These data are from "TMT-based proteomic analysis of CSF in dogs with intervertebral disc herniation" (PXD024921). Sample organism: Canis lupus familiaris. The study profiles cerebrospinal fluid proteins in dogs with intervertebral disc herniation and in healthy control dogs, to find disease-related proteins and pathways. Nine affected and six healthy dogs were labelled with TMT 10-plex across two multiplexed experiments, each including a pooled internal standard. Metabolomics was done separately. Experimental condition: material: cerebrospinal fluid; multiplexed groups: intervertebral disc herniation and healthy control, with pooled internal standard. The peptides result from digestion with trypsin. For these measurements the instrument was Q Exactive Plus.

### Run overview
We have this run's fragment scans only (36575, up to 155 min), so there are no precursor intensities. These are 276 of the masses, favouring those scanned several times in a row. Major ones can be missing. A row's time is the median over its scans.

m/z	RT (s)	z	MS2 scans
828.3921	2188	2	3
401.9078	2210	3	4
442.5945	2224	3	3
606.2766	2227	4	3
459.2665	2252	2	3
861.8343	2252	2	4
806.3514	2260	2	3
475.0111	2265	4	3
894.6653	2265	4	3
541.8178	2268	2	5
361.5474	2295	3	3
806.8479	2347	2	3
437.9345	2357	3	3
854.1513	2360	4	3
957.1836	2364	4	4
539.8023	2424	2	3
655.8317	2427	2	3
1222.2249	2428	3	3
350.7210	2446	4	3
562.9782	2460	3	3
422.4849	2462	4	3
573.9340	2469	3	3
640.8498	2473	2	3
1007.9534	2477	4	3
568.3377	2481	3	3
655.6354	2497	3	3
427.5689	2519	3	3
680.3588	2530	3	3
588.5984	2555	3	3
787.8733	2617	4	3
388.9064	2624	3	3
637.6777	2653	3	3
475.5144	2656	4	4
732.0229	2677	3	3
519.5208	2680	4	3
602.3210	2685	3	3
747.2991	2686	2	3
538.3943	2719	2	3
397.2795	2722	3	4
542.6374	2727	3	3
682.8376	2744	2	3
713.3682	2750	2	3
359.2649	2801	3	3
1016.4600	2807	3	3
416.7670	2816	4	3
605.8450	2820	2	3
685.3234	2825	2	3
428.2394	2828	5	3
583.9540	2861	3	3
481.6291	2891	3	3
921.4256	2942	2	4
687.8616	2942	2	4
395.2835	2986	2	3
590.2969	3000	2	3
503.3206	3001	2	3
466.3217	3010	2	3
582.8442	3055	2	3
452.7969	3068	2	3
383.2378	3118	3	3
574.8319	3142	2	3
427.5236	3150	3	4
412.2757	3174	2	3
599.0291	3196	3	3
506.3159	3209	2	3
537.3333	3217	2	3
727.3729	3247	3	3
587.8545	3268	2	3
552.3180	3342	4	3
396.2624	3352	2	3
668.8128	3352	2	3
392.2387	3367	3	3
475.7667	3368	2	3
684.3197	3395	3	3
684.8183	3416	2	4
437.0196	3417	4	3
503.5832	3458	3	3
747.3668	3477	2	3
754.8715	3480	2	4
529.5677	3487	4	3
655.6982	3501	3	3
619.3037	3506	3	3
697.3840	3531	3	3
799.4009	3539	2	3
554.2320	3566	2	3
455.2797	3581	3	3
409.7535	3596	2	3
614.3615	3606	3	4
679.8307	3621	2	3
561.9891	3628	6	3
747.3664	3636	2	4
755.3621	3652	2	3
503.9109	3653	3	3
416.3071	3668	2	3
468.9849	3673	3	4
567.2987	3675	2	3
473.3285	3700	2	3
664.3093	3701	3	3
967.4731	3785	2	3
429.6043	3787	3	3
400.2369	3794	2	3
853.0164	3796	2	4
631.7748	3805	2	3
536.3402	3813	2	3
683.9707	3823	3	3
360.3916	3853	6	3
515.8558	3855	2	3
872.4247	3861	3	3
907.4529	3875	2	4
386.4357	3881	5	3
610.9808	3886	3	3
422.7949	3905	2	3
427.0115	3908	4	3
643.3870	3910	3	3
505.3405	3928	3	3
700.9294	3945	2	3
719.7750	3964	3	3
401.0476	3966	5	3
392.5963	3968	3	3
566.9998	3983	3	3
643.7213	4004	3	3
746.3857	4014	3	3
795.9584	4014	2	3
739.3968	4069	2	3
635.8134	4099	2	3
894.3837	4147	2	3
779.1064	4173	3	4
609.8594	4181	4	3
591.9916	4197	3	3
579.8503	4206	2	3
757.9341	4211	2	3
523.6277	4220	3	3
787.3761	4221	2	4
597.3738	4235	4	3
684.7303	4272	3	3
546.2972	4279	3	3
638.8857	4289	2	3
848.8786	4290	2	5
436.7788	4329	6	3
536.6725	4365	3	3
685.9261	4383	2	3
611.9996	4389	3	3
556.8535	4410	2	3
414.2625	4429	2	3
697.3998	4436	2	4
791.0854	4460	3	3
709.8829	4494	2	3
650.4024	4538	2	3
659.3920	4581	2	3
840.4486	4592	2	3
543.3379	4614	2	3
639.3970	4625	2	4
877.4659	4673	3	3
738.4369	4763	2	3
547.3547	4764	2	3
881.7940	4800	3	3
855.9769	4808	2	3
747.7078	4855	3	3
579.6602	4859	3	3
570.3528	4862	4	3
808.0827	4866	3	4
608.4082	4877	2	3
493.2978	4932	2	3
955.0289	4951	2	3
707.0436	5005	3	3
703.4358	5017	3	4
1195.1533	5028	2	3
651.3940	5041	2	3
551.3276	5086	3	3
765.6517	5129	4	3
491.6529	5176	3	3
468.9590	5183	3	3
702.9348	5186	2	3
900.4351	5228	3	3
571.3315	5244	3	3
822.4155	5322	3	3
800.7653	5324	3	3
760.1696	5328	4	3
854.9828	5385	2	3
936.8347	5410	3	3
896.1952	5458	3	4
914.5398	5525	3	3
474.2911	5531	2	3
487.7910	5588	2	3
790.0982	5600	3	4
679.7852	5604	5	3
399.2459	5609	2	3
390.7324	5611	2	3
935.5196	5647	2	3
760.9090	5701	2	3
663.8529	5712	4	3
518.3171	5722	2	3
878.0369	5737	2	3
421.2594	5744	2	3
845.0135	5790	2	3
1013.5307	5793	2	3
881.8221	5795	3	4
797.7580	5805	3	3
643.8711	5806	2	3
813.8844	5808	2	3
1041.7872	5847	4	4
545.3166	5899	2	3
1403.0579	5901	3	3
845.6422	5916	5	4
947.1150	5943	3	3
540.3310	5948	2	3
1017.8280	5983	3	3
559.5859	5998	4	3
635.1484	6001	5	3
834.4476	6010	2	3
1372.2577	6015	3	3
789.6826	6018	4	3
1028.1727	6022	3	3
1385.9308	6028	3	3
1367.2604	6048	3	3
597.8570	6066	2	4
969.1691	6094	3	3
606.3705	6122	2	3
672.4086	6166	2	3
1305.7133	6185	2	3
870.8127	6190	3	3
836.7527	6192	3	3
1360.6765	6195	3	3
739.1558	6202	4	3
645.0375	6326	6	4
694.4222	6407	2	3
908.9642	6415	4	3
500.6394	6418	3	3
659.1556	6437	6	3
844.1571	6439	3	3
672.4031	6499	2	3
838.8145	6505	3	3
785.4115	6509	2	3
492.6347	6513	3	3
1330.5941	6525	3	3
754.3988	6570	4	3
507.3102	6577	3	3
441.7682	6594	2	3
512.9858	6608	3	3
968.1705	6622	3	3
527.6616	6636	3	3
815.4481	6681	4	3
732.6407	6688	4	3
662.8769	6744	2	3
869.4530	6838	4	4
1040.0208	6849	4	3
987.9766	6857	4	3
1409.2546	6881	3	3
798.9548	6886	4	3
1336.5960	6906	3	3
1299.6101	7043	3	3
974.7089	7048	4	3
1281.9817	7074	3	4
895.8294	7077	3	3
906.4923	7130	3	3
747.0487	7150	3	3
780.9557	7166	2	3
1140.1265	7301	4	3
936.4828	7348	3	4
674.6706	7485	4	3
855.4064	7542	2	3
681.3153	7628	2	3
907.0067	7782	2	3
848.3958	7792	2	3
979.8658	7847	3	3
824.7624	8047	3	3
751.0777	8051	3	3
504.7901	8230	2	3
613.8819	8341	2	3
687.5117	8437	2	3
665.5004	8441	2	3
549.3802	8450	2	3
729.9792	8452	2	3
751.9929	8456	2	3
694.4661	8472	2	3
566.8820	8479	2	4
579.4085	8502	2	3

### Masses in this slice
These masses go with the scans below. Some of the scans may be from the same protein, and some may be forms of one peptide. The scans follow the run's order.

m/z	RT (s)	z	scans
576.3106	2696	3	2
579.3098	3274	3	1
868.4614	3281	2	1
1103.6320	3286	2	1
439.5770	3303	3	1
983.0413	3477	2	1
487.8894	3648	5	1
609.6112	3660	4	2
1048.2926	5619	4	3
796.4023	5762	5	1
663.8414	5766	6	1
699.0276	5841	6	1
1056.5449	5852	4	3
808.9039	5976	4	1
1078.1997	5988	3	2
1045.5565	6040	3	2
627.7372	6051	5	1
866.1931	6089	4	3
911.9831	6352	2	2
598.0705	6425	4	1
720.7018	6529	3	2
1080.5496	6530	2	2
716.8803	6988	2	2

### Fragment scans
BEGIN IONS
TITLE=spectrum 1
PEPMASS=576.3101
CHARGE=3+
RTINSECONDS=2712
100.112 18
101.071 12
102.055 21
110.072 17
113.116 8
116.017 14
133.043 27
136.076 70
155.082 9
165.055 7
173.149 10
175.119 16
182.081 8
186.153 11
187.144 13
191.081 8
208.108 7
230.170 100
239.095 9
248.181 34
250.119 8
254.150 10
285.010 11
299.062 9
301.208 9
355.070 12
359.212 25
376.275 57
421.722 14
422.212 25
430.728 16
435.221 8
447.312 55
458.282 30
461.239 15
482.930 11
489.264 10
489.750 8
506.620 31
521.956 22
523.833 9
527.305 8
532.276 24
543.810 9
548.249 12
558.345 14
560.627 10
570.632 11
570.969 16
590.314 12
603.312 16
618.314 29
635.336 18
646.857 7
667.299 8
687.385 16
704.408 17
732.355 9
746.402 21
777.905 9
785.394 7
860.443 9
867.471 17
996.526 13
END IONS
Peak assignments:
y1 +K[TMT6plex]: 376.275
y2 +A: 447.312
y4 +QE: 704.408
y5 +Y: 867.471
b4: 746.402
b5 +N: 860.443
b5++: 430.728
y3-H2O: 558.345
y4-NH3: 687.385
b5-H2O++: 421.722
b5-NH3++: 422.212
a1: 102.055
prec-NH3+++: 570.632
imm Q: 101.071
imm C(cam): 133.043
imm Y: 136.076
tag ion: 230.170
prec-NH3+++ isotope: 570.969
Interpretation: EVC[Carbamidomethyl]K[TMT6plex]NYQEAK[TMT6plex]
Reliability: almost certain, 98%

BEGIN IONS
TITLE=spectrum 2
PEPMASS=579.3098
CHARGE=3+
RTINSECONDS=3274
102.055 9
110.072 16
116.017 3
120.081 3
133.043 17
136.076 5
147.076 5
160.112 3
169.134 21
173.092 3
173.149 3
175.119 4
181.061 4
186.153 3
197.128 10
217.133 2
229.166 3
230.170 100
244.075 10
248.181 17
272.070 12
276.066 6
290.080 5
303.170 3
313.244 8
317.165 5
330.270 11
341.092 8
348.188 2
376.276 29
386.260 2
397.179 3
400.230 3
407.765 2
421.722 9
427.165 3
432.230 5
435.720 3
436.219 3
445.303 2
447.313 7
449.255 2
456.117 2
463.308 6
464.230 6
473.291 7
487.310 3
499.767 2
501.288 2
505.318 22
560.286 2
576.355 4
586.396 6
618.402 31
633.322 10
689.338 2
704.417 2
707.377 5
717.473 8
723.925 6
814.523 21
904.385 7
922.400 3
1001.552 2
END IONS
Peak assignments:
y1 +K[TMT6plex]: 376.276
y2 +E: 505.318
y3 +L: 618.402
y4 +V: 717.473
y5 +P: 814.523
y5++: 407.765
y6++ +K[TMT6plex]: 586.396
y8++ +C[Carbamidomethyl]D: 723.925
b2 +EC[Carbamidomethyl]: 290.080
b5 +C[Carbamidomethyl]DK[TMT6plex]: 922.400
y2-H2O: 487.310
b2-H2O: 272.070
b5-H2O: 904.385
a1: 102.055
int C[Carbamidomethyl]DK[TMT6plex]: 633.322
imm C(cam): 133.043
tag ion: 230.170
Interpretation: EC[Carbamidomethyl]C[Carbamidomethyl]DK[TMT6plex]PVLEK[TMT6plex]
Reliability: almost certain, 99%

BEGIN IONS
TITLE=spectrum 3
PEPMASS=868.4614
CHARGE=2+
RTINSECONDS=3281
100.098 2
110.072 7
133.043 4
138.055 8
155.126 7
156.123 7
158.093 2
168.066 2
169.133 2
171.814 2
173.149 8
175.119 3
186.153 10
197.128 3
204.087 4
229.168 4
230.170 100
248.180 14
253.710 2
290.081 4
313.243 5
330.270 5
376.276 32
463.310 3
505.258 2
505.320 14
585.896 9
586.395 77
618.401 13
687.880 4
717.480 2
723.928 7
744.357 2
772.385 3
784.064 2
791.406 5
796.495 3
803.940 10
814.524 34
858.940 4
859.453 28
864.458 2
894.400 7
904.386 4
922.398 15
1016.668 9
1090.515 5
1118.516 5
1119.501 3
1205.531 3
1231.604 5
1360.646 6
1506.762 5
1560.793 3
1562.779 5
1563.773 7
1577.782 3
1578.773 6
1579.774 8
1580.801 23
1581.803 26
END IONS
Same neutral mass as scan 2, at another charge and at about the same time. The peaks in common include that scan's b2, b5, y1, y2, y3, y5, y6++ and y8++.
Peak assignments:
y1 +K[TMT6plex]: 376.276
y2 +E: 505.320
y3 +L: 618.401
y5 +PV: 814.524
y6++ +K[TMT6plex]: 586.395
y8++ +C[Carbamidomethyl]D: 723.928
y9++ +C[Carbamidomethyl]: 803.940
b2 +EC[Carbamidomethyl]: 290.081
b5 +C[Carbamidomethyl]DK[TMT6plex]: 922.398
b7 +PV: 1118.516
b8 +L: 1231.604
b9 +E: 1360.646
b5-H2O: 904.386
a5: 894.400
prec-H2O++: 859.453
int PV-CO: 169.133
int PV: 197.128
imm C(cam): 133.043
tag ion: 230.170
Interpretation: EC[Carbamidomethyl]C[Carbamidomethyl]DK[TMT6plex]PVLEK[TMT6plex]
Reliability: almost certain, 99%

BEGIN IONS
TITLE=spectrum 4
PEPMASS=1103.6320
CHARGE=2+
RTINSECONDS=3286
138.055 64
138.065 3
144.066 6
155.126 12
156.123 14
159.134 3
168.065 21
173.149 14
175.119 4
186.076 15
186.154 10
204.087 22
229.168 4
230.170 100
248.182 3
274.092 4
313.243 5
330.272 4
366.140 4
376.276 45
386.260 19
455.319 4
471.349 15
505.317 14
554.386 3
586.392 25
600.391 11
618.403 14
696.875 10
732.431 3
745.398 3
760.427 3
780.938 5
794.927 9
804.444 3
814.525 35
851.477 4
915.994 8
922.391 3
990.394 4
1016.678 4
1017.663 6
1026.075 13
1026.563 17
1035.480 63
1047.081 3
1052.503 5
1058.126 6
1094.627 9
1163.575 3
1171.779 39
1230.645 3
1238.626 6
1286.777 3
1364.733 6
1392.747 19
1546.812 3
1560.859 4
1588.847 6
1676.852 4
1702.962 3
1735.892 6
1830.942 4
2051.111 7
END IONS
Compared with scan 3, the neutral mass is about 470.34 Da heavier. The peaks in common include scan 3's y1, y2, y3, y5 and y6++. Moved by the same mass: scan 3's b2 to 760.427 (b4 here), b5 to 1392.747 (b7 here), b7 to 1588.847 (b9 here).
Peak assignments:
y1 +K[TMT6plex]: 376.276
y2 +E: 505.317
y3 +L: 618.403
y5 +PV: 814.525
y6 +K[TMT6plex]: 1171.779
y6++: 586.392
y10: 1735.892
y11++ +K[TMT6plex]: 1047.081
b2 +LK[TMT6plex]: 471.349
b3 +E: 600.391
b4 +C[Carbamidomethyl]: 760.427
b6 +C[Carbamidomethyl]D: 1035.480
b7 +K[TMT6plex]: 1392.747
b7++: 696.875
b8++ +P: 745.398
b9 +V: 1588.847
b9++: 794.927
b10++ +L: 851.477
b11++ +E: 915.994
a4: 732.431
a7: 1364.733
a9: 1560.859
prec-H2O++: 1094.627
int K[TMT6plex]P: 455.319
int K[TMT6plex]PV: 554.386
tag ion: 230.170
Interpretation: LK[TMT6plex]EC[Carbamidomethyl]C[Carbamidomethyl]DK[TMT6plex]PVLEK[TMT6plex]
Reliability: almost certain, 99%

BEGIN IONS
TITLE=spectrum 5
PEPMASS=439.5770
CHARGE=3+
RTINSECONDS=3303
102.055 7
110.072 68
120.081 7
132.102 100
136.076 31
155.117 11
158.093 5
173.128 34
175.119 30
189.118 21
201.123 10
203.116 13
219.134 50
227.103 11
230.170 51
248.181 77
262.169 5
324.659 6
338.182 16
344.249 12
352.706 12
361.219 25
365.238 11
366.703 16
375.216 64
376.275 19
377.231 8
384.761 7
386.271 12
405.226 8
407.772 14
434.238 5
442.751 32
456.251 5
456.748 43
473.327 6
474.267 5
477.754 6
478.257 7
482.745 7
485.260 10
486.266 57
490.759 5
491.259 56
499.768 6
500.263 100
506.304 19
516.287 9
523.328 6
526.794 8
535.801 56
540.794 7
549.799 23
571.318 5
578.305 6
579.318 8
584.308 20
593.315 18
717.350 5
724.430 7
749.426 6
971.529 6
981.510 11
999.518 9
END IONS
Peak assignments:
y1 +L: 132.102
y2 +S: 219.134
b1 +[TMT6plex]-R: 386.271
b2 +H: 523.328
b2++: 262.169
b4 +PE: 749.426
b4++: 375.216
b5++ +Y: 456.748
b6 +S: 999.518
b6++: 500.263
b7++ +V: 549.799
b8++ +S: 593.315
y2-H2O: 201.123
b2-NH3: 506.304
b4-NH3++: 366.703
b6-H2O: 981.510
b6-H2O++: 491.259
b7-H2O++: 540.794
b8-H2O++: 584.308
a6: 971.529
int PE: 227.103
imm E: 102.055
imm H: 110.072
imm Y: 136.076
tag ion: 230.170
Interpretation: [TMT6plex]-RHPEYSVSL
Reliability: almost certain, 99%

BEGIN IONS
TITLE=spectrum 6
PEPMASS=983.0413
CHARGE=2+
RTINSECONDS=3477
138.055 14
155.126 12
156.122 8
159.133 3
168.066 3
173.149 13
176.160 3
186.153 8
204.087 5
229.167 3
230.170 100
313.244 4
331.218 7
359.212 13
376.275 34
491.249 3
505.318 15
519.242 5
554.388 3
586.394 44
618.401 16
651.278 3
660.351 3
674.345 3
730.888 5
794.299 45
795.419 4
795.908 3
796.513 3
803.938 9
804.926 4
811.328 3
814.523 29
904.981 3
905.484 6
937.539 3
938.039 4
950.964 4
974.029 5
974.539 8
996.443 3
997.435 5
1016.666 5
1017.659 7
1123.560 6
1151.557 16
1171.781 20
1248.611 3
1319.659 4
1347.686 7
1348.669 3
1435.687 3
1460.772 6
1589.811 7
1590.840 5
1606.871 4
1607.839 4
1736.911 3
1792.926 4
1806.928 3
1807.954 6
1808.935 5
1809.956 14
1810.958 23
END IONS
Against scan 3, this peptide measures about 229.16 Da heavier. Recurring here: that scan's y1, y2, y3, y5, y6++ and y9++. Shifted by that mass: scan 3's b2 to 519.242, b5 to 1151.557, b7 to 1347.686, b8 to 1460.772, b9 to 1589.811.
Peak assignments:
y1 +K[TMT6plex]: 376.275
y2 +E: 505.318
y3 +L: 618.401
y5 +PV: 814.523
y6 +K[TMT6plex]: 1171.781
y6++: 586.394
y9 +C[Carbamidomethyl]C[Carbamidomethyl]D: 1606.871
y9++: 803.938
b1 +[TMT6plex]-E: 359.212
b2 +C[Carbamidomethyl]: 519.242
b4 +C[Carbamidomethyl]D: 794.299
b5 +K[TMT6plex]: 1151.557
b6 +P: 1248.611
b7 +V: 1347.686
b7++: 674.345
b8 +L: 1460.772
b8++: 730.888
b9 +E: 1589.811
y5-H2O: 796.513
a1: 331.218
a2: 491.249
a3: 651.278
a5: 1123.560
prec-H2O++: 974.029
int K[TMT6plex]PV: 554.388
tag ion: 230.170
prec-H2O++ isotope: 974.539
Interpretation: [TMT6plex]-EC[Carbamidomethyl]C[Carbamidomethyl]DK[TMT6plex]PVLEK[TMT6plex]
Reliability: almost certain, 99%

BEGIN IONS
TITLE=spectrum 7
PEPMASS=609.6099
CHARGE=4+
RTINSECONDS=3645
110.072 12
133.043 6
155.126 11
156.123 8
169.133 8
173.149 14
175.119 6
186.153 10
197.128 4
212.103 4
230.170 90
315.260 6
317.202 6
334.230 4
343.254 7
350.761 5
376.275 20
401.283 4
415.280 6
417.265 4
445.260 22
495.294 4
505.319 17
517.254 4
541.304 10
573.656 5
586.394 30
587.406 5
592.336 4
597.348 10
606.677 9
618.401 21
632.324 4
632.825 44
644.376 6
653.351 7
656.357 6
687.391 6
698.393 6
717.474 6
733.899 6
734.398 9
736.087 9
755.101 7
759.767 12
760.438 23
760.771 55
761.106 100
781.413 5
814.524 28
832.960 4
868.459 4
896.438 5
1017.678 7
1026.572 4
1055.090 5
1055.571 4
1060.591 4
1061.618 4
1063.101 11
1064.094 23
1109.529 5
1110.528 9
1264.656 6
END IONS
Compared with scan 4, the neutral mass is about 229.16 Da heavier. The peaks in common include scan 4's y1, y2, y3, y5 and y6++. Moved by the same mass: scan 4's b6 to 1264.656.
Peak assignments:
y1 +K[TMT6plex]: 376.275
y2 +E: 505.319
y3 +L: 618.401
y4 +V: 717.474
y5 +P: 814.524
y6++ +K[TMT6plex]: 586.394
y10++: 868.459
y11+++ +K[TMT6plex]: 698.393
b1 +[TMT6plex]-L: 343.254
b2++ +K[TMT6plex]: 350.761
b3++ +E: 415.280
b4++ +C[Carbamidomethyl]: 495.294
b6 +C[Carbamidomethyl]D: 1264.656
b6++: 632.825
b7+++ +K[TMT6plex]: 541.304
b8+++ +P: 573.656
b9+++ +V: 606.677
b10+++ +L: 644.376
b11+++ +E: 687.391
a1: 315.260
imm C(cam): 133.043
tag ion: 230.170
Interpretation: [TMT6plex]-LK[TMT6plex]EC[Carbamidomethyl]C[Carbamidomethyl]DK[TMT6plex]PVLEK[TMT6plex]
Reliability: almost certain, 99%

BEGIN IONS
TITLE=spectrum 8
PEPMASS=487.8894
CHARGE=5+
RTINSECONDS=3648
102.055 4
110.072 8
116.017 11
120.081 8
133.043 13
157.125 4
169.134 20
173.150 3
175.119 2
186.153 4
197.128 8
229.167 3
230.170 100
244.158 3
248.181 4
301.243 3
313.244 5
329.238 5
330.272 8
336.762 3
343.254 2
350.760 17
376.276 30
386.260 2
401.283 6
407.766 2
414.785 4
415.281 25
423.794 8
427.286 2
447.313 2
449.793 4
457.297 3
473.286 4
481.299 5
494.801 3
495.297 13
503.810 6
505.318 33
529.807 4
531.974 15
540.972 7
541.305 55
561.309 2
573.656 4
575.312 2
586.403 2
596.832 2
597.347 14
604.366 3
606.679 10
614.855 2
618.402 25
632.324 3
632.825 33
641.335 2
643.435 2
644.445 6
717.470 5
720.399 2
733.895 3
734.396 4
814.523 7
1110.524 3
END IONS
The same neutral mass as scan 7, at another charge and at about the same time. Recurring here: scan 7's b7+++, b8+++, b9+++, y1, y2, y3, y4 and y5.
Peak assignments:
y1 +K[TMT6plex]: 376.276
y2 +E: 505.318
y3 +L: 618.402
y4 +V: 717.470
y5 +P: 814.523
y5++: 407.766
b1 +[TMT6plex]-L: 343.254
b2++ +K[TMT6plex]: 350.760
b3++ +E: 415.281
b4++ +C[Carbamidomethyl]: 495.297
b5++ +C[Carbamidomethyl]: 575.312
b6++ +D: 632.825
b7+++ +K[TMT6plex]: 541.305
b8+++ +P: 573.656
b9+++ +V: 606.679
y2-H2O++: 244.158
int PV-CO: 169.134
int PV: 197.128
imm E: 102.055
imm C(cam): 133.043
tag ion: 230.170
Interpretation: [TMT6plex]-LK[TMT6plex]EC[Carbamidomethyl]C[Carbamidomethyl]DK[TMT6plex]PVLEK[TMT6plex]
Reliability: almost certain, 99%

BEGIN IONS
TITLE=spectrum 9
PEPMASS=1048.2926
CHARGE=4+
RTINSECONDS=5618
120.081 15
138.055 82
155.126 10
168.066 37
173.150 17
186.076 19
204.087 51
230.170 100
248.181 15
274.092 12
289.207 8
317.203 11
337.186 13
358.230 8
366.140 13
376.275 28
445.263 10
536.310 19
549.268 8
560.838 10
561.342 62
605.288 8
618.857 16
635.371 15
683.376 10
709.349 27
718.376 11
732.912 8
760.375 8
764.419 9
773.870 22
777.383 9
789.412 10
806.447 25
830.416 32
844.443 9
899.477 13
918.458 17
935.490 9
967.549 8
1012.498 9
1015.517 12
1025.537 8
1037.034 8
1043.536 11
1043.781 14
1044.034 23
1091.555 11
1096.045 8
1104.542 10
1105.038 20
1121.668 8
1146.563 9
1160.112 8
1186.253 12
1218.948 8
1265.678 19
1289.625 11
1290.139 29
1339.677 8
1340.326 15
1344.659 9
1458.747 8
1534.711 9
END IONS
Peak assignments: no ion series assigned
Interpretation: no peptide assigned

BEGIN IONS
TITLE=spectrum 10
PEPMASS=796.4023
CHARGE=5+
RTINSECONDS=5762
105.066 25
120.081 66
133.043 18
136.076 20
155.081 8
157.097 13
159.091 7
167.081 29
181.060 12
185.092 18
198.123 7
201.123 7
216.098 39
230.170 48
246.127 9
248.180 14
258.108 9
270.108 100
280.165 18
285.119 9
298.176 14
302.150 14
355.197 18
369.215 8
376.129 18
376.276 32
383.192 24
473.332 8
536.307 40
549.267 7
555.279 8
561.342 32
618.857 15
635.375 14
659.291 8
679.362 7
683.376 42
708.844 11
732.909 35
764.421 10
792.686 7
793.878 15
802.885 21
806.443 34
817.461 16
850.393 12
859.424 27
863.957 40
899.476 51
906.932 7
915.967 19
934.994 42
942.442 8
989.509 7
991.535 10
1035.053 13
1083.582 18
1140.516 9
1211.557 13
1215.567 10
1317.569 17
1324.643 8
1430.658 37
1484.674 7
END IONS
Peak assignments:
y1 +K[TMT6plex]: 376.276
y2 +C[Carbamidomethyl]: 536.307
y3 +V: 635.375
y4 +E: 764.421
y5++ +K[TMT6plex]: 561.342
y6++ +D: 618.857
y7++ +E: 683.376
y8++ +V: 732.909
y9++ +F: 806.443
y10++ +D: 863.957
y11++ +A: 899.476
y12++ +A: 934.994
y13++ +L: 991.535
y14++ +S: 1035.053
y15++ +P: 1083.582
b2 +SQ: 216.098
b3 +C[Carbamidomethyl]: 376.129
b11: 1317.569
b11++: 659.291
b12 +L: 1430.658
b16++: 906.932
int PG: 155.081
int PS-CO: 157.097
int PS-H2O: 167.081
int PS: 185.092
int SL: 201.123
int AAD: 258.108
int PGD: 270.108
int LPS-H2O: 280.165
int LPS: 298.176
int PSLA: 369.215
int LPGD: 383.192
int PSLAAD: 555.279
imm F: 120.081
imm C(cam): 133.043
tag ion: 230.170
Interpretation: SQC[Carbamidomethyl]LAEVERDELPGDLPSLAADFVEDK[TMT6plex]EVC[Carbamidomethyl]K[TMT6plex]
Reliability: almost certain, 99%

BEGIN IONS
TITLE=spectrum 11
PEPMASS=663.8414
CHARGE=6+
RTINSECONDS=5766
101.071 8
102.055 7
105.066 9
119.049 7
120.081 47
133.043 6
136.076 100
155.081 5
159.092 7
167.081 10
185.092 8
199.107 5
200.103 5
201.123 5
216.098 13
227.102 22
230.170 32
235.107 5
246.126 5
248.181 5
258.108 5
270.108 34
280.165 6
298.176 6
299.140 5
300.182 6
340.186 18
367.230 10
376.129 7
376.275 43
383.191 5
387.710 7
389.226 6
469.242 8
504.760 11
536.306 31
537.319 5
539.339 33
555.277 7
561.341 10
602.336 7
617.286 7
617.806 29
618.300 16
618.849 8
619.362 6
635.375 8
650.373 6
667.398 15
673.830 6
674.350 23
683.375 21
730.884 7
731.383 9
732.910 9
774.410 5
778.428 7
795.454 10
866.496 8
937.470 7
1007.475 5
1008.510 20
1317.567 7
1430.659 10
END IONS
The same neutral mass as scan 10, in a different charge state and at about the same time. Shared peaks include scan 10's b12, y1, y2, y3, y5++, y6++, y7++ and y8++.
Peak assignments:
y1 +K[TMT6plex]: 376.275
y2 +C[Carbamidomethyl]: 536.306
y3 +V: 635.375
y5++ +K[TMT6plex]E: 561.341
y6++ +D: 618.849
y7++ +E: 683.375
y8++ +V: 732.910
b2 +SQ: 216.098
b3 +C[Carbamidomethyl]: 376.129
b11: 1317.567
b12 +L: 1430.659
int AAD: 258.108
int PGD: 270.108
int LPS-H2O: 280.165
int LPS: 298.176
int ELP: 340.186
int LPGD: 383.191
int PSLAAD: 555.277
int EDK[TMT6plex]: 602.336
imm Q: 101.071
imm E: 102.055
imm F: 120.081
imm C(cam): 133.043
tag ion: 230.170
Interpretation: SQC[Carbamidomethyl]LAEVERDELPGDLPSLAADFVEDK[TMT6plex]EVC[Carbamidomethyl]K[TMT6plex]
Reliability: highly likely, 90%

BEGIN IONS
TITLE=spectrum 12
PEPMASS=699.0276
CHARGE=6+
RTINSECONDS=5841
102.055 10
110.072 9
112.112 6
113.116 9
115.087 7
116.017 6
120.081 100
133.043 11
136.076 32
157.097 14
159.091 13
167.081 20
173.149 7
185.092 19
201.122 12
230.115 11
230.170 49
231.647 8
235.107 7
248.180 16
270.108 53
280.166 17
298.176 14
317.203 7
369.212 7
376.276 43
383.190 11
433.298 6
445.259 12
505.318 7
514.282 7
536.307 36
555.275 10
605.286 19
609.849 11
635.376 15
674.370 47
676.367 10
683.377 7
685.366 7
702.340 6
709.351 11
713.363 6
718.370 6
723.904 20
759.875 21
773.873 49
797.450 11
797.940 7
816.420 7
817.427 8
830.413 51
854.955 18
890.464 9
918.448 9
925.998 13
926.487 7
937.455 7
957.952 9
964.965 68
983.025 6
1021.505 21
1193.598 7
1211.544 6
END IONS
Compared with scan 11, this peptide measures about 211.12 Da heavier. The peaks in common include that scan's y1, y2 and y3.
Peak assignments:
y1 +K[TMT6plex]: 376.276
y2 +C[Carbamidomethyl]: 536.307
y3 +V: 635.376
y6++ +D[Dehydrated]K[TMT6plex]E: 609.849
y7++ +E: 674.370
y8++ +V: 723.904
y10++ +DF: 854.955
y11++ +A: 890.464
y12++ +A: 925.998
b1 +[TMT6plex]-S: 317.203
b2 +Q: 445.259
b3 +C[Carbamidomethyl]: 605.286
b4 +L: 718.370
b6 +AE: 918.448
b10++: 709.351
b11++ +E: 773.873
b12++ +L: 830.413
b15++ +PGD: 964.965
b16++ +L: 1021.505
int PS-CO: 157.097
int PS-H2O: 167.081
int PS: 185.092
int SL: 201.122
int PGD: 270.108
int LPS-H2O: 280.166
int LPS: 298.176
int PSLA: 369.212
int LPGD: 383.190
int PSLAAD: 555.275
int ED[Dehydrated]K[TMT6plex]E: 713.363
imm E: 102.055
imm F: 120.081
imm C(cam): 133.043
tag ion: 230.170
Interpretation: [TMT6plex]-SQC[Carbamidomethyl]LAEVERDELPGDLPSLAADFVED[Dehydrated]K[TMT6plex]EVC[Carbamidomethyl]K[TMT6plex]
Reliability: about even, 60%
Other possibilities: [TMT6plex]-SQC[Carbamidomethyl]LAEVERDELPGDLPSLAADFVEDK[TMT6plex]E[Dehydrated]VC[Carbamidomethyl]K[TMT6plex] [less likely, 25%]

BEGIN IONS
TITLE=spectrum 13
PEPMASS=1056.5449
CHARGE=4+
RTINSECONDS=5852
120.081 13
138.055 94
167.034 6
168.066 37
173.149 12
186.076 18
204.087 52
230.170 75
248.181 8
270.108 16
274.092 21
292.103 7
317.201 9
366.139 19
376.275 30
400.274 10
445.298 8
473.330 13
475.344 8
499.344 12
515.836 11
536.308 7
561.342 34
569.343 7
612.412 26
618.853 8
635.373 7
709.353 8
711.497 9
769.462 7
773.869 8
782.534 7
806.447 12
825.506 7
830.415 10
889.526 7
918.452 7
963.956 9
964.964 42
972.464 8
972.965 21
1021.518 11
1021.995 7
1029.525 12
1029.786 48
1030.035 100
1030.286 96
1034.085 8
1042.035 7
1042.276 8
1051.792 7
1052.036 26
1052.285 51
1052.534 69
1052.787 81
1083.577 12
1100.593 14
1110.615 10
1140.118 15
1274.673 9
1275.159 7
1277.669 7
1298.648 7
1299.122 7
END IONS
Peak assignments:
y1 +K[TMT6plex]: 376.275
y2 +C[Carbamidomethyl]: 536.308
y3 +V: 635.373
y5++ +K[TMT6plex]E: 561.342
y6++ +D: 618.853
y9++ +FVE: 806.447
y15++: 1083.577
y16++ +L: 1140.118
b1 +[TMT6plex]-S: 317.201
b6: 918.452
b10++: 709.353
b11++ +E: 773.869
b12++ +L: 830.415
b15++ +P[Oxidation]GD: 972.965
b15-H2O++: 963.956
prec-H2O++++: 1052.036
prec-NH3++++: 1052.285
imm F: 120.081
tag ion: 230.170
prec-NH3++++ isotope: 1052.534
prec-NH3++++ 2nd isotope: 1052.787
Interpretation: [TMT6plex]-SQC[Carbamidomethyl]LAEVERDELP[Oxidation]GDLPSLAADFVEDK[TMT6plex]EVC[Carbamidomethyl]K[TMT6plex]
Reliability: about even, 40%

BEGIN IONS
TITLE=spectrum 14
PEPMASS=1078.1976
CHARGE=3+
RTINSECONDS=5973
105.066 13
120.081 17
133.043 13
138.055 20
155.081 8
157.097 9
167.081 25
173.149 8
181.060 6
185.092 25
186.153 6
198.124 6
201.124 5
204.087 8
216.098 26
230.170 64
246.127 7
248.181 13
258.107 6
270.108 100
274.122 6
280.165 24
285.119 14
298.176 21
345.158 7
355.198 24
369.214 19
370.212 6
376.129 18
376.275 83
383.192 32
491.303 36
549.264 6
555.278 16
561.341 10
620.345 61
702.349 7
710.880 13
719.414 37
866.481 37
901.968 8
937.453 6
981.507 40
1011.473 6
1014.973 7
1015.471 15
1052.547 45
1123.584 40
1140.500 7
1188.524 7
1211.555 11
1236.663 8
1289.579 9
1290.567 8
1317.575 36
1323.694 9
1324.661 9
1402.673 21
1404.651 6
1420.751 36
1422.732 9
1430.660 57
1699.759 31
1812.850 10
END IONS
Compared with scan 10, this peptide measures about 745.40 Da lighter. Shared peaks include that scan's b2, b3, b11, b12 and y1. Shifted by that mass, divided by the ion's charge: scan 10's y15++ to 710.880 (y11++ here).
Peak assignments:
y1 +K[TMT6plex]: 376.275
y2 +D: 491.303
y3 +E: 620.345
y4 +V: 719.414
y5 +F: 866.481
y6 +D: 981.507
y7 +A: 1052.547
y8 +A: 1123.584
y9 +L: 1236.663
y10 +S: 1323.694
y11 +P: 1420.751
y11++: 710.880
y15++: 901.968
b2 +SQ: 216.098
b3 +C[Carbamidomethyl]: 376.129
b10: 1188.524
b11 +E: 1317.575
b12 +L: 1430.660
b15 +PGD: 1699.759
b16 +L: 1812.850
a11: 1289.579
int PG: 155.081
int PS-CO: 157.097
int PS-H2O: 167.081
int PS: 185.092
int SL: 201.124
int C[Carbamidomethyl]L-CO: 246.127
int AAD: 258.107
int PGD: 270.108
int C[Carbamidomethyl]L: 274.122
int LPS-H2O: 280.165
int LPS: 298.176
int C[Carbamidomethyl]LA: 345.158
int PSLA: 369.214
int LPGD: 383.192
int PSLAAD: 555.278
imm F: 120.081
imm C(cam): 133.043
tag ion: 230.170
Interpretation: SQC[Carbamidomethyl]LAEVERDELPGDLPSLAADFVEDK[TMT6plex]
Reliability: almost certain, 99%

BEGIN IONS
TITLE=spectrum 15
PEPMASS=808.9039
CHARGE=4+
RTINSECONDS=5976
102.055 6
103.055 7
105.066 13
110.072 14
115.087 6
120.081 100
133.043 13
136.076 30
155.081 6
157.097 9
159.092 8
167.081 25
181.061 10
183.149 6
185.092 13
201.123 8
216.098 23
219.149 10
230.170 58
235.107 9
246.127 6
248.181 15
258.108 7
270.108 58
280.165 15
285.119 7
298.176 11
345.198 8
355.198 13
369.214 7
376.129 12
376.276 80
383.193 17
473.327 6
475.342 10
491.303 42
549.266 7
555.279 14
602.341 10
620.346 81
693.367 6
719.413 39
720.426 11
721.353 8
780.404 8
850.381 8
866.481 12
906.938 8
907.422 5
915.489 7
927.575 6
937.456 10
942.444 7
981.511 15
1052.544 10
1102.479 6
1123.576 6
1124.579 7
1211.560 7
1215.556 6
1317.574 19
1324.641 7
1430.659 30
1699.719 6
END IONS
Same neutral mass as scan 14, at another charge and at about the same time. The peaks in common include scan 14's y1, y2, y3, y4, y5, y6, y7 and y8.
Peak assignments:
y1 +K[TMT6plex]: 376.276
y2 +D: 491.303
y3 +E: 620.346
y4 +V: 719.413
y5 +F: 866.481
y6 +D: 981.511
y7 +A: 1052.544
y8 +A: 1123.576
b2 +SQ: 216.098
b3 +C[Carbamidomethyl]: 376.129
b11: 1317.574
b12 +L: 1430.659
b15++ +PGD: 850.381
y3-H2O: 602.341
int PG: 155.081
int PS-CO: 157.097
int PS-H2O: 167.081
int PS: 185.092
int SL: 201.123
int AAD: 258.108
int PGD: 270.108
int LPS-H2O: 280.165
int LPS: 298.176
int PSLA: 369.214
int LPGD: 383.193
int PSLAAD: 555.279
imm E: 102.055
imm F: 120.081
imm C(cam): 133.043
tag ion: 230.170
y8 isotope: 1124.579
Interpretation: SQC[Carbamidomethyl]LAEVERDELPGDLPSLAADFVEDK[TMT6plex]
Reliability: almost certain, 99%

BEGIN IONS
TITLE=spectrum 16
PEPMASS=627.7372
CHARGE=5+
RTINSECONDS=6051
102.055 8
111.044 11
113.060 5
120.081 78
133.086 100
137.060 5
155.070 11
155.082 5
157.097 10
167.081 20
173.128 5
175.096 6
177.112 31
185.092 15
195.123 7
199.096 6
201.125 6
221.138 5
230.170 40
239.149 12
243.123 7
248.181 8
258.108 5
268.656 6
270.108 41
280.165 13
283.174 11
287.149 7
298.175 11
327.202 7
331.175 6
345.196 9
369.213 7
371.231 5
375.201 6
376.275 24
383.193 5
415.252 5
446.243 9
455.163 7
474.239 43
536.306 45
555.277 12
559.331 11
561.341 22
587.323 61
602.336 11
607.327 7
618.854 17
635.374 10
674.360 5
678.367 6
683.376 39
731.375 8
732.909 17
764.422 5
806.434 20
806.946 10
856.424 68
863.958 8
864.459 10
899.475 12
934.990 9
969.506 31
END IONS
Compared with scan 10, this peptide measures about 843.33 Da lighter. The peaks in common include scan 10's y4, y5++, y6++, y7++, y8++, y10++, y11++ and y12++. Moved by the same mass: that scan's b11 to 474.239 (b2 here), b12 to 587.323 (b3 here).
Peak assignments:
y1 +K[TMT6plex]: 376.275
y2 +C[Carbamidomethyl]: 536.306
y2++: 268.656
y3 +V: 635.374
y4 +E: 764.422
y5++ +K[TMT6plex]: 561.341
y6++ +D: 618.854
y7++ +E: 683.376
y8++ +V: 732.909
y10++ +DF: 863.958
y11++ +A: 899.475
y12++ +A: 934.990
b1 +[TMT6plex]-D: 345.196
b2 +E: 474.239
b3 +L: 587.323
b6 +PGD: 856.424
b7 +L: 969.506
a2: 446.243
a3: 559.331
int PG: 155.082
int PS-CO: 157.097
int PS-H2O: 167.081
int SL-CO: 173.128
int PS: 185.092
int SL: 201.125
int AAD: 258.108
int PGD: 270.108
int LPS-H2O: 280.165
int LPS: 298.175
int PSLA: 369.213
int LPGD: 383.193
int PSLAAD: 555.277
int EDK[TMT6plex]: 602.336
int EDK[TMT6plex]E: 731.375
imm E: 102.055
imm F: 120.081
tag ion: 230.170
y10++ isotope: 864.459
Interpretation: [TMT6plex]-DELPGDLPSLAADFVEDK[TMT6plex]EVC[Carbamidomethyl]K[TMT6plex]
Reliability: almost certain, 99%

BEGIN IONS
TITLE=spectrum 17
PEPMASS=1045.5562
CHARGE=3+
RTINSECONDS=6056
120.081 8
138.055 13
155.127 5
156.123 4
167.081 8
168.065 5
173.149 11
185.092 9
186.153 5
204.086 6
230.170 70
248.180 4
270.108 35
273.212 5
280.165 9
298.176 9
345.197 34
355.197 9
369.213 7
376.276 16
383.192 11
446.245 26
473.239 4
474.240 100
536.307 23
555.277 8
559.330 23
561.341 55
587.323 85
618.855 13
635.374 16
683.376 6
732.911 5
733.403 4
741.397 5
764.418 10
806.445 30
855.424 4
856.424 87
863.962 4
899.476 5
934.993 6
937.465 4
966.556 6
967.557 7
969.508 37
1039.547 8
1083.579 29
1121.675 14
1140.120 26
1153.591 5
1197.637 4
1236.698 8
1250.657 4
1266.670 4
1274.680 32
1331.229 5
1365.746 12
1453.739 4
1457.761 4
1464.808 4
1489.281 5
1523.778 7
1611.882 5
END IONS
Same neutral mass as scan 16, in a different charge state and at about the same time. The peaks in common include scan 16's y4, y5++, y6++, y7++, y8++, y10++, y11++ and y12++.
Peak assignments:
y1 +K[TMT6plex]: 376.276
y2 +C[Carbamidomethyl]: 536.307
y3 +V: 635.374
y4 +E: 764.418
y5 +K[TMT6plex]: 1121.675
y5++: 561.341
y6 +D: 1236.698
y6++: 618.855
y7 +E: 1365.746
y7++: 683.376
y8 +V: 1464.808
y8++: 732.911
y9 +F: 1611.882
y9++: 806.445
y10++ +D: 863.962
y11++ +A: 899.476
y12++ +A: 934.993
y15++ +PSL: 1083.579
y16++ +L: 1140.120
y17++ +D: 1197.637
y19++ +PG: 1274.680
b1 +[TMT6plex]-D: 345.197
b2 +E: 474.240
b3 +L: 587.323
b5 +PG: 741.397
b6 +D: 856.424
b7 +L: 969.508
b9 +PS: 1153.591
b10 +L: 1266.670
b13 +AAD: 1523.778
b19++: 1250.657
a2: 446.245
a3: 559.330
prec-H2O+++: 1039.547
int PS-H2O: 167.081
int PS: 185.092
int PGD: 270.108
int LPS-H2O: 280.165
int LPS: 298.176
int PSLA: 369.213
int LPGD: 383.192
int PSLAAD: 555.277
imm F: 120.081
tag ion: 230.170
Interpretation: [TMT6plex]-DELPGDLPSLAADFVEDK[TMT6plex]EVC[Carbamidomethyl]K[TMT6plex]
Reliability: almost certain, 99%

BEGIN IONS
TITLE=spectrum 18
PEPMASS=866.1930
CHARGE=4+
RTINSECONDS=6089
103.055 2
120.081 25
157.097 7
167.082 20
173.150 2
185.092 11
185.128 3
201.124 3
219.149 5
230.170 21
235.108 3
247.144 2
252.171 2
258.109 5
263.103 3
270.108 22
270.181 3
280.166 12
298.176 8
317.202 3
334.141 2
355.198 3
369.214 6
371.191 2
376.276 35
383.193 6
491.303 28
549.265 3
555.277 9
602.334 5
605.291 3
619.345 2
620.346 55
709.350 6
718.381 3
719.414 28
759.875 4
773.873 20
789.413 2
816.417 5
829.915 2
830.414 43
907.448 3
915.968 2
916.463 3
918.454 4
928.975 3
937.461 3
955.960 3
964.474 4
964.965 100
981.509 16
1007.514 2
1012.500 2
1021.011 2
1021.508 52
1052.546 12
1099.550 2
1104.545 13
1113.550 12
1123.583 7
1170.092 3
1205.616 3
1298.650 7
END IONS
Against scan 15, the neutral mass is about 229.16 Da heavier. The peaks in common include that scan's y1, y2, y3, y4, y6, y7 and y8. Moved by the same mass, divided by the ion's charge: scan 15's b3 to 605.291, b15++ to 964.965.
Peak assignments:
y1 +K[TMT6plex]: 376.276
y2 +D: 491.303
y3 +E: 620.346
y4 +V: 719.414
y6 +DF: 981.509
y7 +A: 1052.546
y8 +A: 1123.583
b1 +[TMT6plex]-S: 317.202
b3 +QC[Carbamidomethyl]: 605.291
b4 +L: 718.381
b5 +A: 789.413
b6 +E: 918.454
b10++: 709.350
b11++ +E: 773.873
b12++ +L: 830.414
b14++ +PG: 907.448
b15++ +D: 964.965
b16++ +L: 1021.508
b18++ +PS: 1113.550
b19++ +L: 1170.092
b20++ +A: 1205.616
b22++ +AD: 1298.650
y3-H2O: 602.334
y6-NH3: 964.474
y13-NH3++: 816.417
b15-H2O++: 955.960
b16-H2O++: 1012.500
b18-H2O++: 1104.545
int PS-CO: 157.097
int PS-H2O: 167.082
int PS: 185.092
int LA: 185.128
int SL: 201.124
int FV-CO: 219.149
int DF-CO: 235.108
int FV: 247.144
int AAD: 258.109
int DF: 263.103
int PGD: 270.108
int LPS-H2O: 280.166
int LPS: 298.176
int ADF: 334.141
int PSLA: 369.214
int LAAD: 371.191
int LPGD: 383.193
int PSLAAD: 555.277
imm F: 120.081
tag ion: 230.170
Interpretation: [TMT6plex]-SQC[Carbamidomethyl]LAEVERDELPGDLPSLAADFVEDK[TMT6plex]
Reliability: almost certain, 99%

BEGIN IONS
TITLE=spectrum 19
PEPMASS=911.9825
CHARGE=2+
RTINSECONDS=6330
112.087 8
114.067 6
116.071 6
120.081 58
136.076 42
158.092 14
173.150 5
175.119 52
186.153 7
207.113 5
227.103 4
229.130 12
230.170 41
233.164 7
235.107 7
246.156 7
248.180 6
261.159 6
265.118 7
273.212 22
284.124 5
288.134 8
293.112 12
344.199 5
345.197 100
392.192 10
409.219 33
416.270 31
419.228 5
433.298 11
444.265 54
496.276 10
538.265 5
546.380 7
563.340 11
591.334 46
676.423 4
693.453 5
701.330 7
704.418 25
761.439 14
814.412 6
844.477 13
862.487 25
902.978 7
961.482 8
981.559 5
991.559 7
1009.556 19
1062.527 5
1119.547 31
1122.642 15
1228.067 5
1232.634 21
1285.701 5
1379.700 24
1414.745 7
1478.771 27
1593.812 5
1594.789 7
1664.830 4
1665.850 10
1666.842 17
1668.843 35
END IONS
Peak assignments:
y1 +R: 175.119
y2 +A: 246.156
y3 +Y: 409.219
y4 +E: 538.265
y5 +Y: 701.330
y6 +L: 814.412
y7 +F: 961.482
y8 +T: 1062.527
y9 +G: 1119.547
y10 +L: 1232.634
y11 +F: 1379.700
y12 +V: 1478.771
b1 +[TMT6plex]-D: 345.197
b2 +V: 444.265
b3 +F: 591.334
b4 +L: 704.418
b5 +G: 761.439
b6 +T: 862.487
b7 +F: 1009.556
b8 +L: 1122.642
b9 +Y: 1285.701
b10 +E: 1414.745
y1-NH3: 158.092
y2-NH3: 229.130
y3-NH3: 392.192
b6-H2O: 844.477
a2: 416.270
a3: 563.340
a4: 676.423
a7: 981.559
prec-H2O++: 902.978
int YA-CO: 207.113
int FL-CO: 233.164
int YA: 235.107
int FL: 261.159
int YE-CO: 265.118
int YE: 293.112
int FLGT: 419.228
imm R-NH3: 112.087
imm F: 120.081
imm Y: 136.076
tag ion: 230.170
Interpretation: [TMT6plex]-DVFLGTFLYEYAR
Reliability: almost certain, 99%

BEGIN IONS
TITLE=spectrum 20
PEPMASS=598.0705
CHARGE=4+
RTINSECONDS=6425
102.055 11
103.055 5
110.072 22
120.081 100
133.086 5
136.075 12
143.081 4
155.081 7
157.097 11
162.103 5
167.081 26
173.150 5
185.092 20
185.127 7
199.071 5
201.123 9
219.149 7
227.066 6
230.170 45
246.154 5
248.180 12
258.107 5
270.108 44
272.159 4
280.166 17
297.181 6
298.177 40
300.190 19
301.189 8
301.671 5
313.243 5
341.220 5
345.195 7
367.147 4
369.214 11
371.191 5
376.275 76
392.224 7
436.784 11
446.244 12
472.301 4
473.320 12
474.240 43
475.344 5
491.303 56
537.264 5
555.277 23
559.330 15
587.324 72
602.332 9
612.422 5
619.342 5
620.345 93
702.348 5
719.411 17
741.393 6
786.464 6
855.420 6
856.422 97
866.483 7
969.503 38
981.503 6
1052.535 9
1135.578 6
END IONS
Compared with scan 17, the neutral mass is about 745.39 Da lighter. The peaks in common include scan 17's b1, b2, b3, b5, b6, b7 and y1. Shifted by that mass, divided by the ion's charge: scan 17's y6 to 491.303 (y2 here), y6++ to 246.154 (y2++ here), y7 to 620.345 (y3 here), y8 to 719.411 (y4 here), y9 to 866.483 (y5 here).
Peak assignments:
y1 +K[TMT6plex]: 376.275
y2 +D: 491.303
y2++: 246.154
y3 +E: 620.345
y4 +V: 719.411
y5 +F: 866.483
y6 +D: 981.503
y7 +A: 1052.535
b1 +[TMT6plex]-D: 345.195
b2 +E: 474.240
b3 +L: 587.324
b5 +PG: 741.393
b6 +D: 856.422
b7 +L: 969.503
y3-H2O: 602.332
y3-H2O++: 301.671
b9-H2O: 1135.578
a2: 446.244
a3: 559.330
int AA: 143.081
int PG: 155.081
int PS-CO: 157.097
int PS-H2O: 167.081
int PS: 185.092
int LA: 185.127
int SL: 201.123
int AAD: 258.107
int PGD: 270.108
int SLA: 272.159
int LPS-H2O: 280.166
int LPS: 298.177
int PSLA: 369.214
int LAAD: 371.191
int PSLAAD: 555.277
imm E: 102.055
imm F: 120.081
tag ion: 230.170
Interpretation: [TMT6plex]-DELPGDLPSLAADFVEDK[TMT6plex]
Reliability: almost certain, 99%

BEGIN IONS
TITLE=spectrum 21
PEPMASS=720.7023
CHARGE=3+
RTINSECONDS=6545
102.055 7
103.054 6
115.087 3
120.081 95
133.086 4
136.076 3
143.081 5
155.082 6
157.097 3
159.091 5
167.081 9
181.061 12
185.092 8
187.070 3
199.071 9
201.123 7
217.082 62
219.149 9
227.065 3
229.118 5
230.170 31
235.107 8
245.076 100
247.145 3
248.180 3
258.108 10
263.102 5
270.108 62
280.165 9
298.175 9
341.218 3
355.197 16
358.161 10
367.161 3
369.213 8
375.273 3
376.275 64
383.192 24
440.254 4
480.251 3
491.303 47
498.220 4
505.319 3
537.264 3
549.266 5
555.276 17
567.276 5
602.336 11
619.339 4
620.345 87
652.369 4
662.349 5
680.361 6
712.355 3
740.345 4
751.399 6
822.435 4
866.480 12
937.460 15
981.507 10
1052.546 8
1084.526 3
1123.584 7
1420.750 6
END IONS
Relative to scan 20, this peptide measures about 229.17 Da lighter. Shared peaks include that scan's y1, y2, y3, y5, y6 and y7. Shifted by that mass: scan 20's b2 to 245.076, b3 to 358.161, b7 to 740.345.
Peak assignments:
y1 +K[TMT6plex]: 376.275
y2 +D: 491.303
y3 +E: 620.345
y5 +FV: 866.480
y6 +D: 981.507
y7 +A: 1052.546
y8 +A: 1123.584
y10++ +SL: 662.349
y11 +P: 1420.750
b2 +DE: 245.076
b3 +L: 358.161
b7: 740.345
y3-H2O: 602.336
b2-H2O: 227.065
a2: 217.082
a7: 712.355
int AA-CO: 115.087
int AA: 143.081
int PG: 155.082
int PS-CO: 157.097
int PS-H2O: 167.081
int PS: 185.092
int AD: 187.070
int SL: 201.123
int FV-CO: 219.149
int DL: 229.118
int DF-CO: 235.107
int FV: 247.145
int AAD: 258.108
int DF: 263.102
int PGD: 270.108
int LPS-H2O: 280.165
int LPS: 298.175
int PSLA: 369.213
int LPGD: 383.192
int PSLAAD: 555.276
int PGDLPS: 567.276
imm E: 102.055
imm F: 120.081
tag ion: 230.170
Interpretation: DELPGDLPSLAADFVEDK[TMT6plex]
Reliability: almost certain, 99%

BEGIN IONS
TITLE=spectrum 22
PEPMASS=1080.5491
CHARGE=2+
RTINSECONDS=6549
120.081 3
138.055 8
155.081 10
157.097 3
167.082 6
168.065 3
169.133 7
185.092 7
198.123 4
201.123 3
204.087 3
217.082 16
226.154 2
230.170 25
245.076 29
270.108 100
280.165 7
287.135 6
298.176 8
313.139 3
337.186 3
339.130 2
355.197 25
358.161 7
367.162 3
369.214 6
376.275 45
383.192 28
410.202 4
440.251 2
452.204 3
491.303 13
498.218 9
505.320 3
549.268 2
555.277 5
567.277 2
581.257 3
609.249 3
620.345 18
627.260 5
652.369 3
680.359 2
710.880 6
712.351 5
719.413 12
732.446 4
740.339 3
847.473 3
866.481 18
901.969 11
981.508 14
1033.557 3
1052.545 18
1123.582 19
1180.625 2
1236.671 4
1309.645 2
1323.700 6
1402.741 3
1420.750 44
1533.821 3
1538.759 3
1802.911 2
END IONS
Same neutral mass as scan 21, at another charge and at about the same time. Shared peaks include that scan's y1, y2, y3, y5, y6, y7, y8 and y11.
Peak assignments:
y1 +K[TMT6plex]: 376.275
y2 +D: 491.303
y3 +E: 620.345
y4 +V: 719.413
y5 +F: 866.481
y6 +D: 981.508
y7 +A: 1052.545
y8 +A: 1123.582
y9 +L: 1236.671
y10 +S: 1323.700
y11 +P: 1420.750
y11++: 710.880
y12 +L: 1533.821
y15++ +PGD: 901.969
b2 +DE: 245.076
b3 +L: 358.161
b6 +PGD: 627.260
b7 +L: 740.339
y11-H2O: 1402.741
b6-H2O: 609.249
a2: 217.082
a7: 712.351
int PG: 155.081
int PS-CO: 157.097
int PS-H2O: 167.082
int PS: 185.092
int SL: 201.123
int PGD: 270.108
int LPS-H2O: 280.165
int LPS: 298.176
int PSLA: 369.214
int LPGD: 383.192
int PSLAA: 440.251
int PSLAAD: 555.277
int PGDLPS: 567.277
imm F: 120.081
tag ion: 230.170
Interpretation: DELPGDLPSLAADFVEDK[TMT6plex]
Reliability: almost certain, 99%

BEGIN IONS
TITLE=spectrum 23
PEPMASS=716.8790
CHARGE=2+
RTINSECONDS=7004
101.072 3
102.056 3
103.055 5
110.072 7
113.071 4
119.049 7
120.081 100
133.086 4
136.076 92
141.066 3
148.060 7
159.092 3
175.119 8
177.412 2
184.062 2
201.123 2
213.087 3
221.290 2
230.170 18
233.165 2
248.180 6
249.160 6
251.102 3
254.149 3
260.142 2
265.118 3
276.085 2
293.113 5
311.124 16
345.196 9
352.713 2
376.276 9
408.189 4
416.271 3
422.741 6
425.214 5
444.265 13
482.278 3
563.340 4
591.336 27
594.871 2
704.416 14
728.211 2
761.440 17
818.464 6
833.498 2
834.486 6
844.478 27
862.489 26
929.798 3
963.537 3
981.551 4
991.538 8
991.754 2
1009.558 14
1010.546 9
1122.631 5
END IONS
Compared with scan 19, this peptide measures about 390.21 Da lighter. The peaks in common include scan 19's b1, b2, b3, b4, b5, b6, b7 and b8. Moved by the same mass: scan 19's y4 to 148.060 (y1 here), y5 to 311.124 (y2 here).
Peak assignments:
y1 +E: 148.060
y2 +Y: 311.124
b1 +[TMT6plex]-D: 345.196
b2 +V: 444.265
b3 +F: 591.336
b4 +L: 704.416
b5 +G: 761.440
b6 +T: 862.489
b7 +F: 1009.558
b8 +L: 1122.631
y2-H2O: 293.113
b6-H2O: 844.478
b7-H2O: 991.538
a2: 416.271
a3: 563.340
imm E: 102.056
imm F: 120.081
imm Y: 136.076
tag ion: 230.170
Interpretation: [TMT6plex]-DVFLGTFLYE
Reliability: almost certain, 99%

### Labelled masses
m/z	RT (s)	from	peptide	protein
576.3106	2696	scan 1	EVC[Carbamidomethyl]K[TMT6plex]NYQEAK[TMT6plex]	ALB
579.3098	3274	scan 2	EC[Carbamidomethyl]C[Carbamidomethyl]DK[TMT6plex]PVLEK[TMT6plex]	ALB
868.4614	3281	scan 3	EC[Carbamidomethyl]C[Carbamidomethyl]DK[TMT6plex]PVLEK[TMT6plex]	ALB
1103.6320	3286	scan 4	LK[TMT6plex]EC[Carbamidomethyl]C[Carbamidomethyl]DK[TMT6plex]PVLEK[TMT6plex]	ALB
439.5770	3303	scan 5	[TMT6plex]-RHPEYSVSL	ALB
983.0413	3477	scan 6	[TMT6plex]-EC[Carbamidomethyl]C[Carbamidomethyl]DK[TMT6plex]PVLEK[TMT6plex]	ALB
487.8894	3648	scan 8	[TMT6plex]-LK[TMT6plex]EC[Carbamidomethyl]C[Carbamidomethyl]DK[TMT6plex]PVLEK[TMT6plex]	ALB
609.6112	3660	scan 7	[TMT6plex]-LK[TMT6plex]EC[Carbamidomethyl]C[Carbamidomethyl]DK[TMT6plex]PVLEK[TMT6plex]	ALB
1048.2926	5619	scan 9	unassigned	-
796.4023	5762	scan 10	SQC[Carbamidomethyl]LAEVERDELPGDLPSLAADFVEDK[TMT6plex]EVC[Carbamidomethyl]K[TMT6plex]	ALB
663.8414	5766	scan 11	SQC[Carbamidomethyl]LAEVERDELPGDLPSLAADFVEDK[TMT6plex]EVC[Carbamidomethyl]K[TMT6plex]	ALB
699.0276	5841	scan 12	[TMT6plex]-SQC[Carbamidomethyl]LAEVERDELPGDLPSLAADFVED[Dehydrated]K[TMT6plex]EVC[Carbamidomethyl]K[TMT6plex] (site uncertain)	ALB
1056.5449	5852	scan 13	[TMT6plex]-SQC[Carbamidomethyl]LAEVERDELP[Oxidation]GDLPSLAADFVEDK[TMT6plex]EVC[Carbamidomethyl]K[TMT6plex] (only a guess)	ALB, if the peptide is right
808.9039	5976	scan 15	SQC[Carbamidomethyl]LAEVERDELPGDLPSLAADFVEDK[TMT6plex]	ALB
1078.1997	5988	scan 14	SQC[Carbamidomethyl]LAEVERDELPGDLPSLAADFVEDK[TMT6plex]	ALB
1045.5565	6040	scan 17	[TMT6plex]-DELPGDLPSLAADFVEDK[TMT6plex]EVC[Carbamidomethyl]K[TMT6plex]	ALB
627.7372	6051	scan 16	[TMT6plex]-DELPGDLPSLAADFVEDK[TMT6plex]EVC[Carbamidomethyl]K[TMT6plex]	ALB
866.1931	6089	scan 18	[TMT6plex]-SQC[Carbamidomethyl]LAEVERDELPGDLPSLAADFVEDK[TMT6plex]	ALB
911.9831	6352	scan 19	[TMT6plex]-DVFLGTFLYEYAR	ALB
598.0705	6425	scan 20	[TMT6plex]-DELPGDLPSLAADFVEDK[TMT6plex]	ALB
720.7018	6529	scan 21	DELPGDLPSLAADFVEDK[TMT6plex]	ALB
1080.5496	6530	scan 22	DELPGDLPSLAADFVEDK[TMT6plex]	ALB
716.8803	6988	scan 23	[TMT6plex]-DVFLGTFLYE	ALB

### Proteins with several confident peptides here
- Scans 1, 2, 3, 4, 5, 6, 7, 8, 10, 11, 12, 14, 15, 16, 17, 18, 19, 20, 21, 22 and 23: 10 peptides of Albumin (ALB, P49822). These scans cover residues 299-369 of its 608 residues. Scan 13 may belong here too.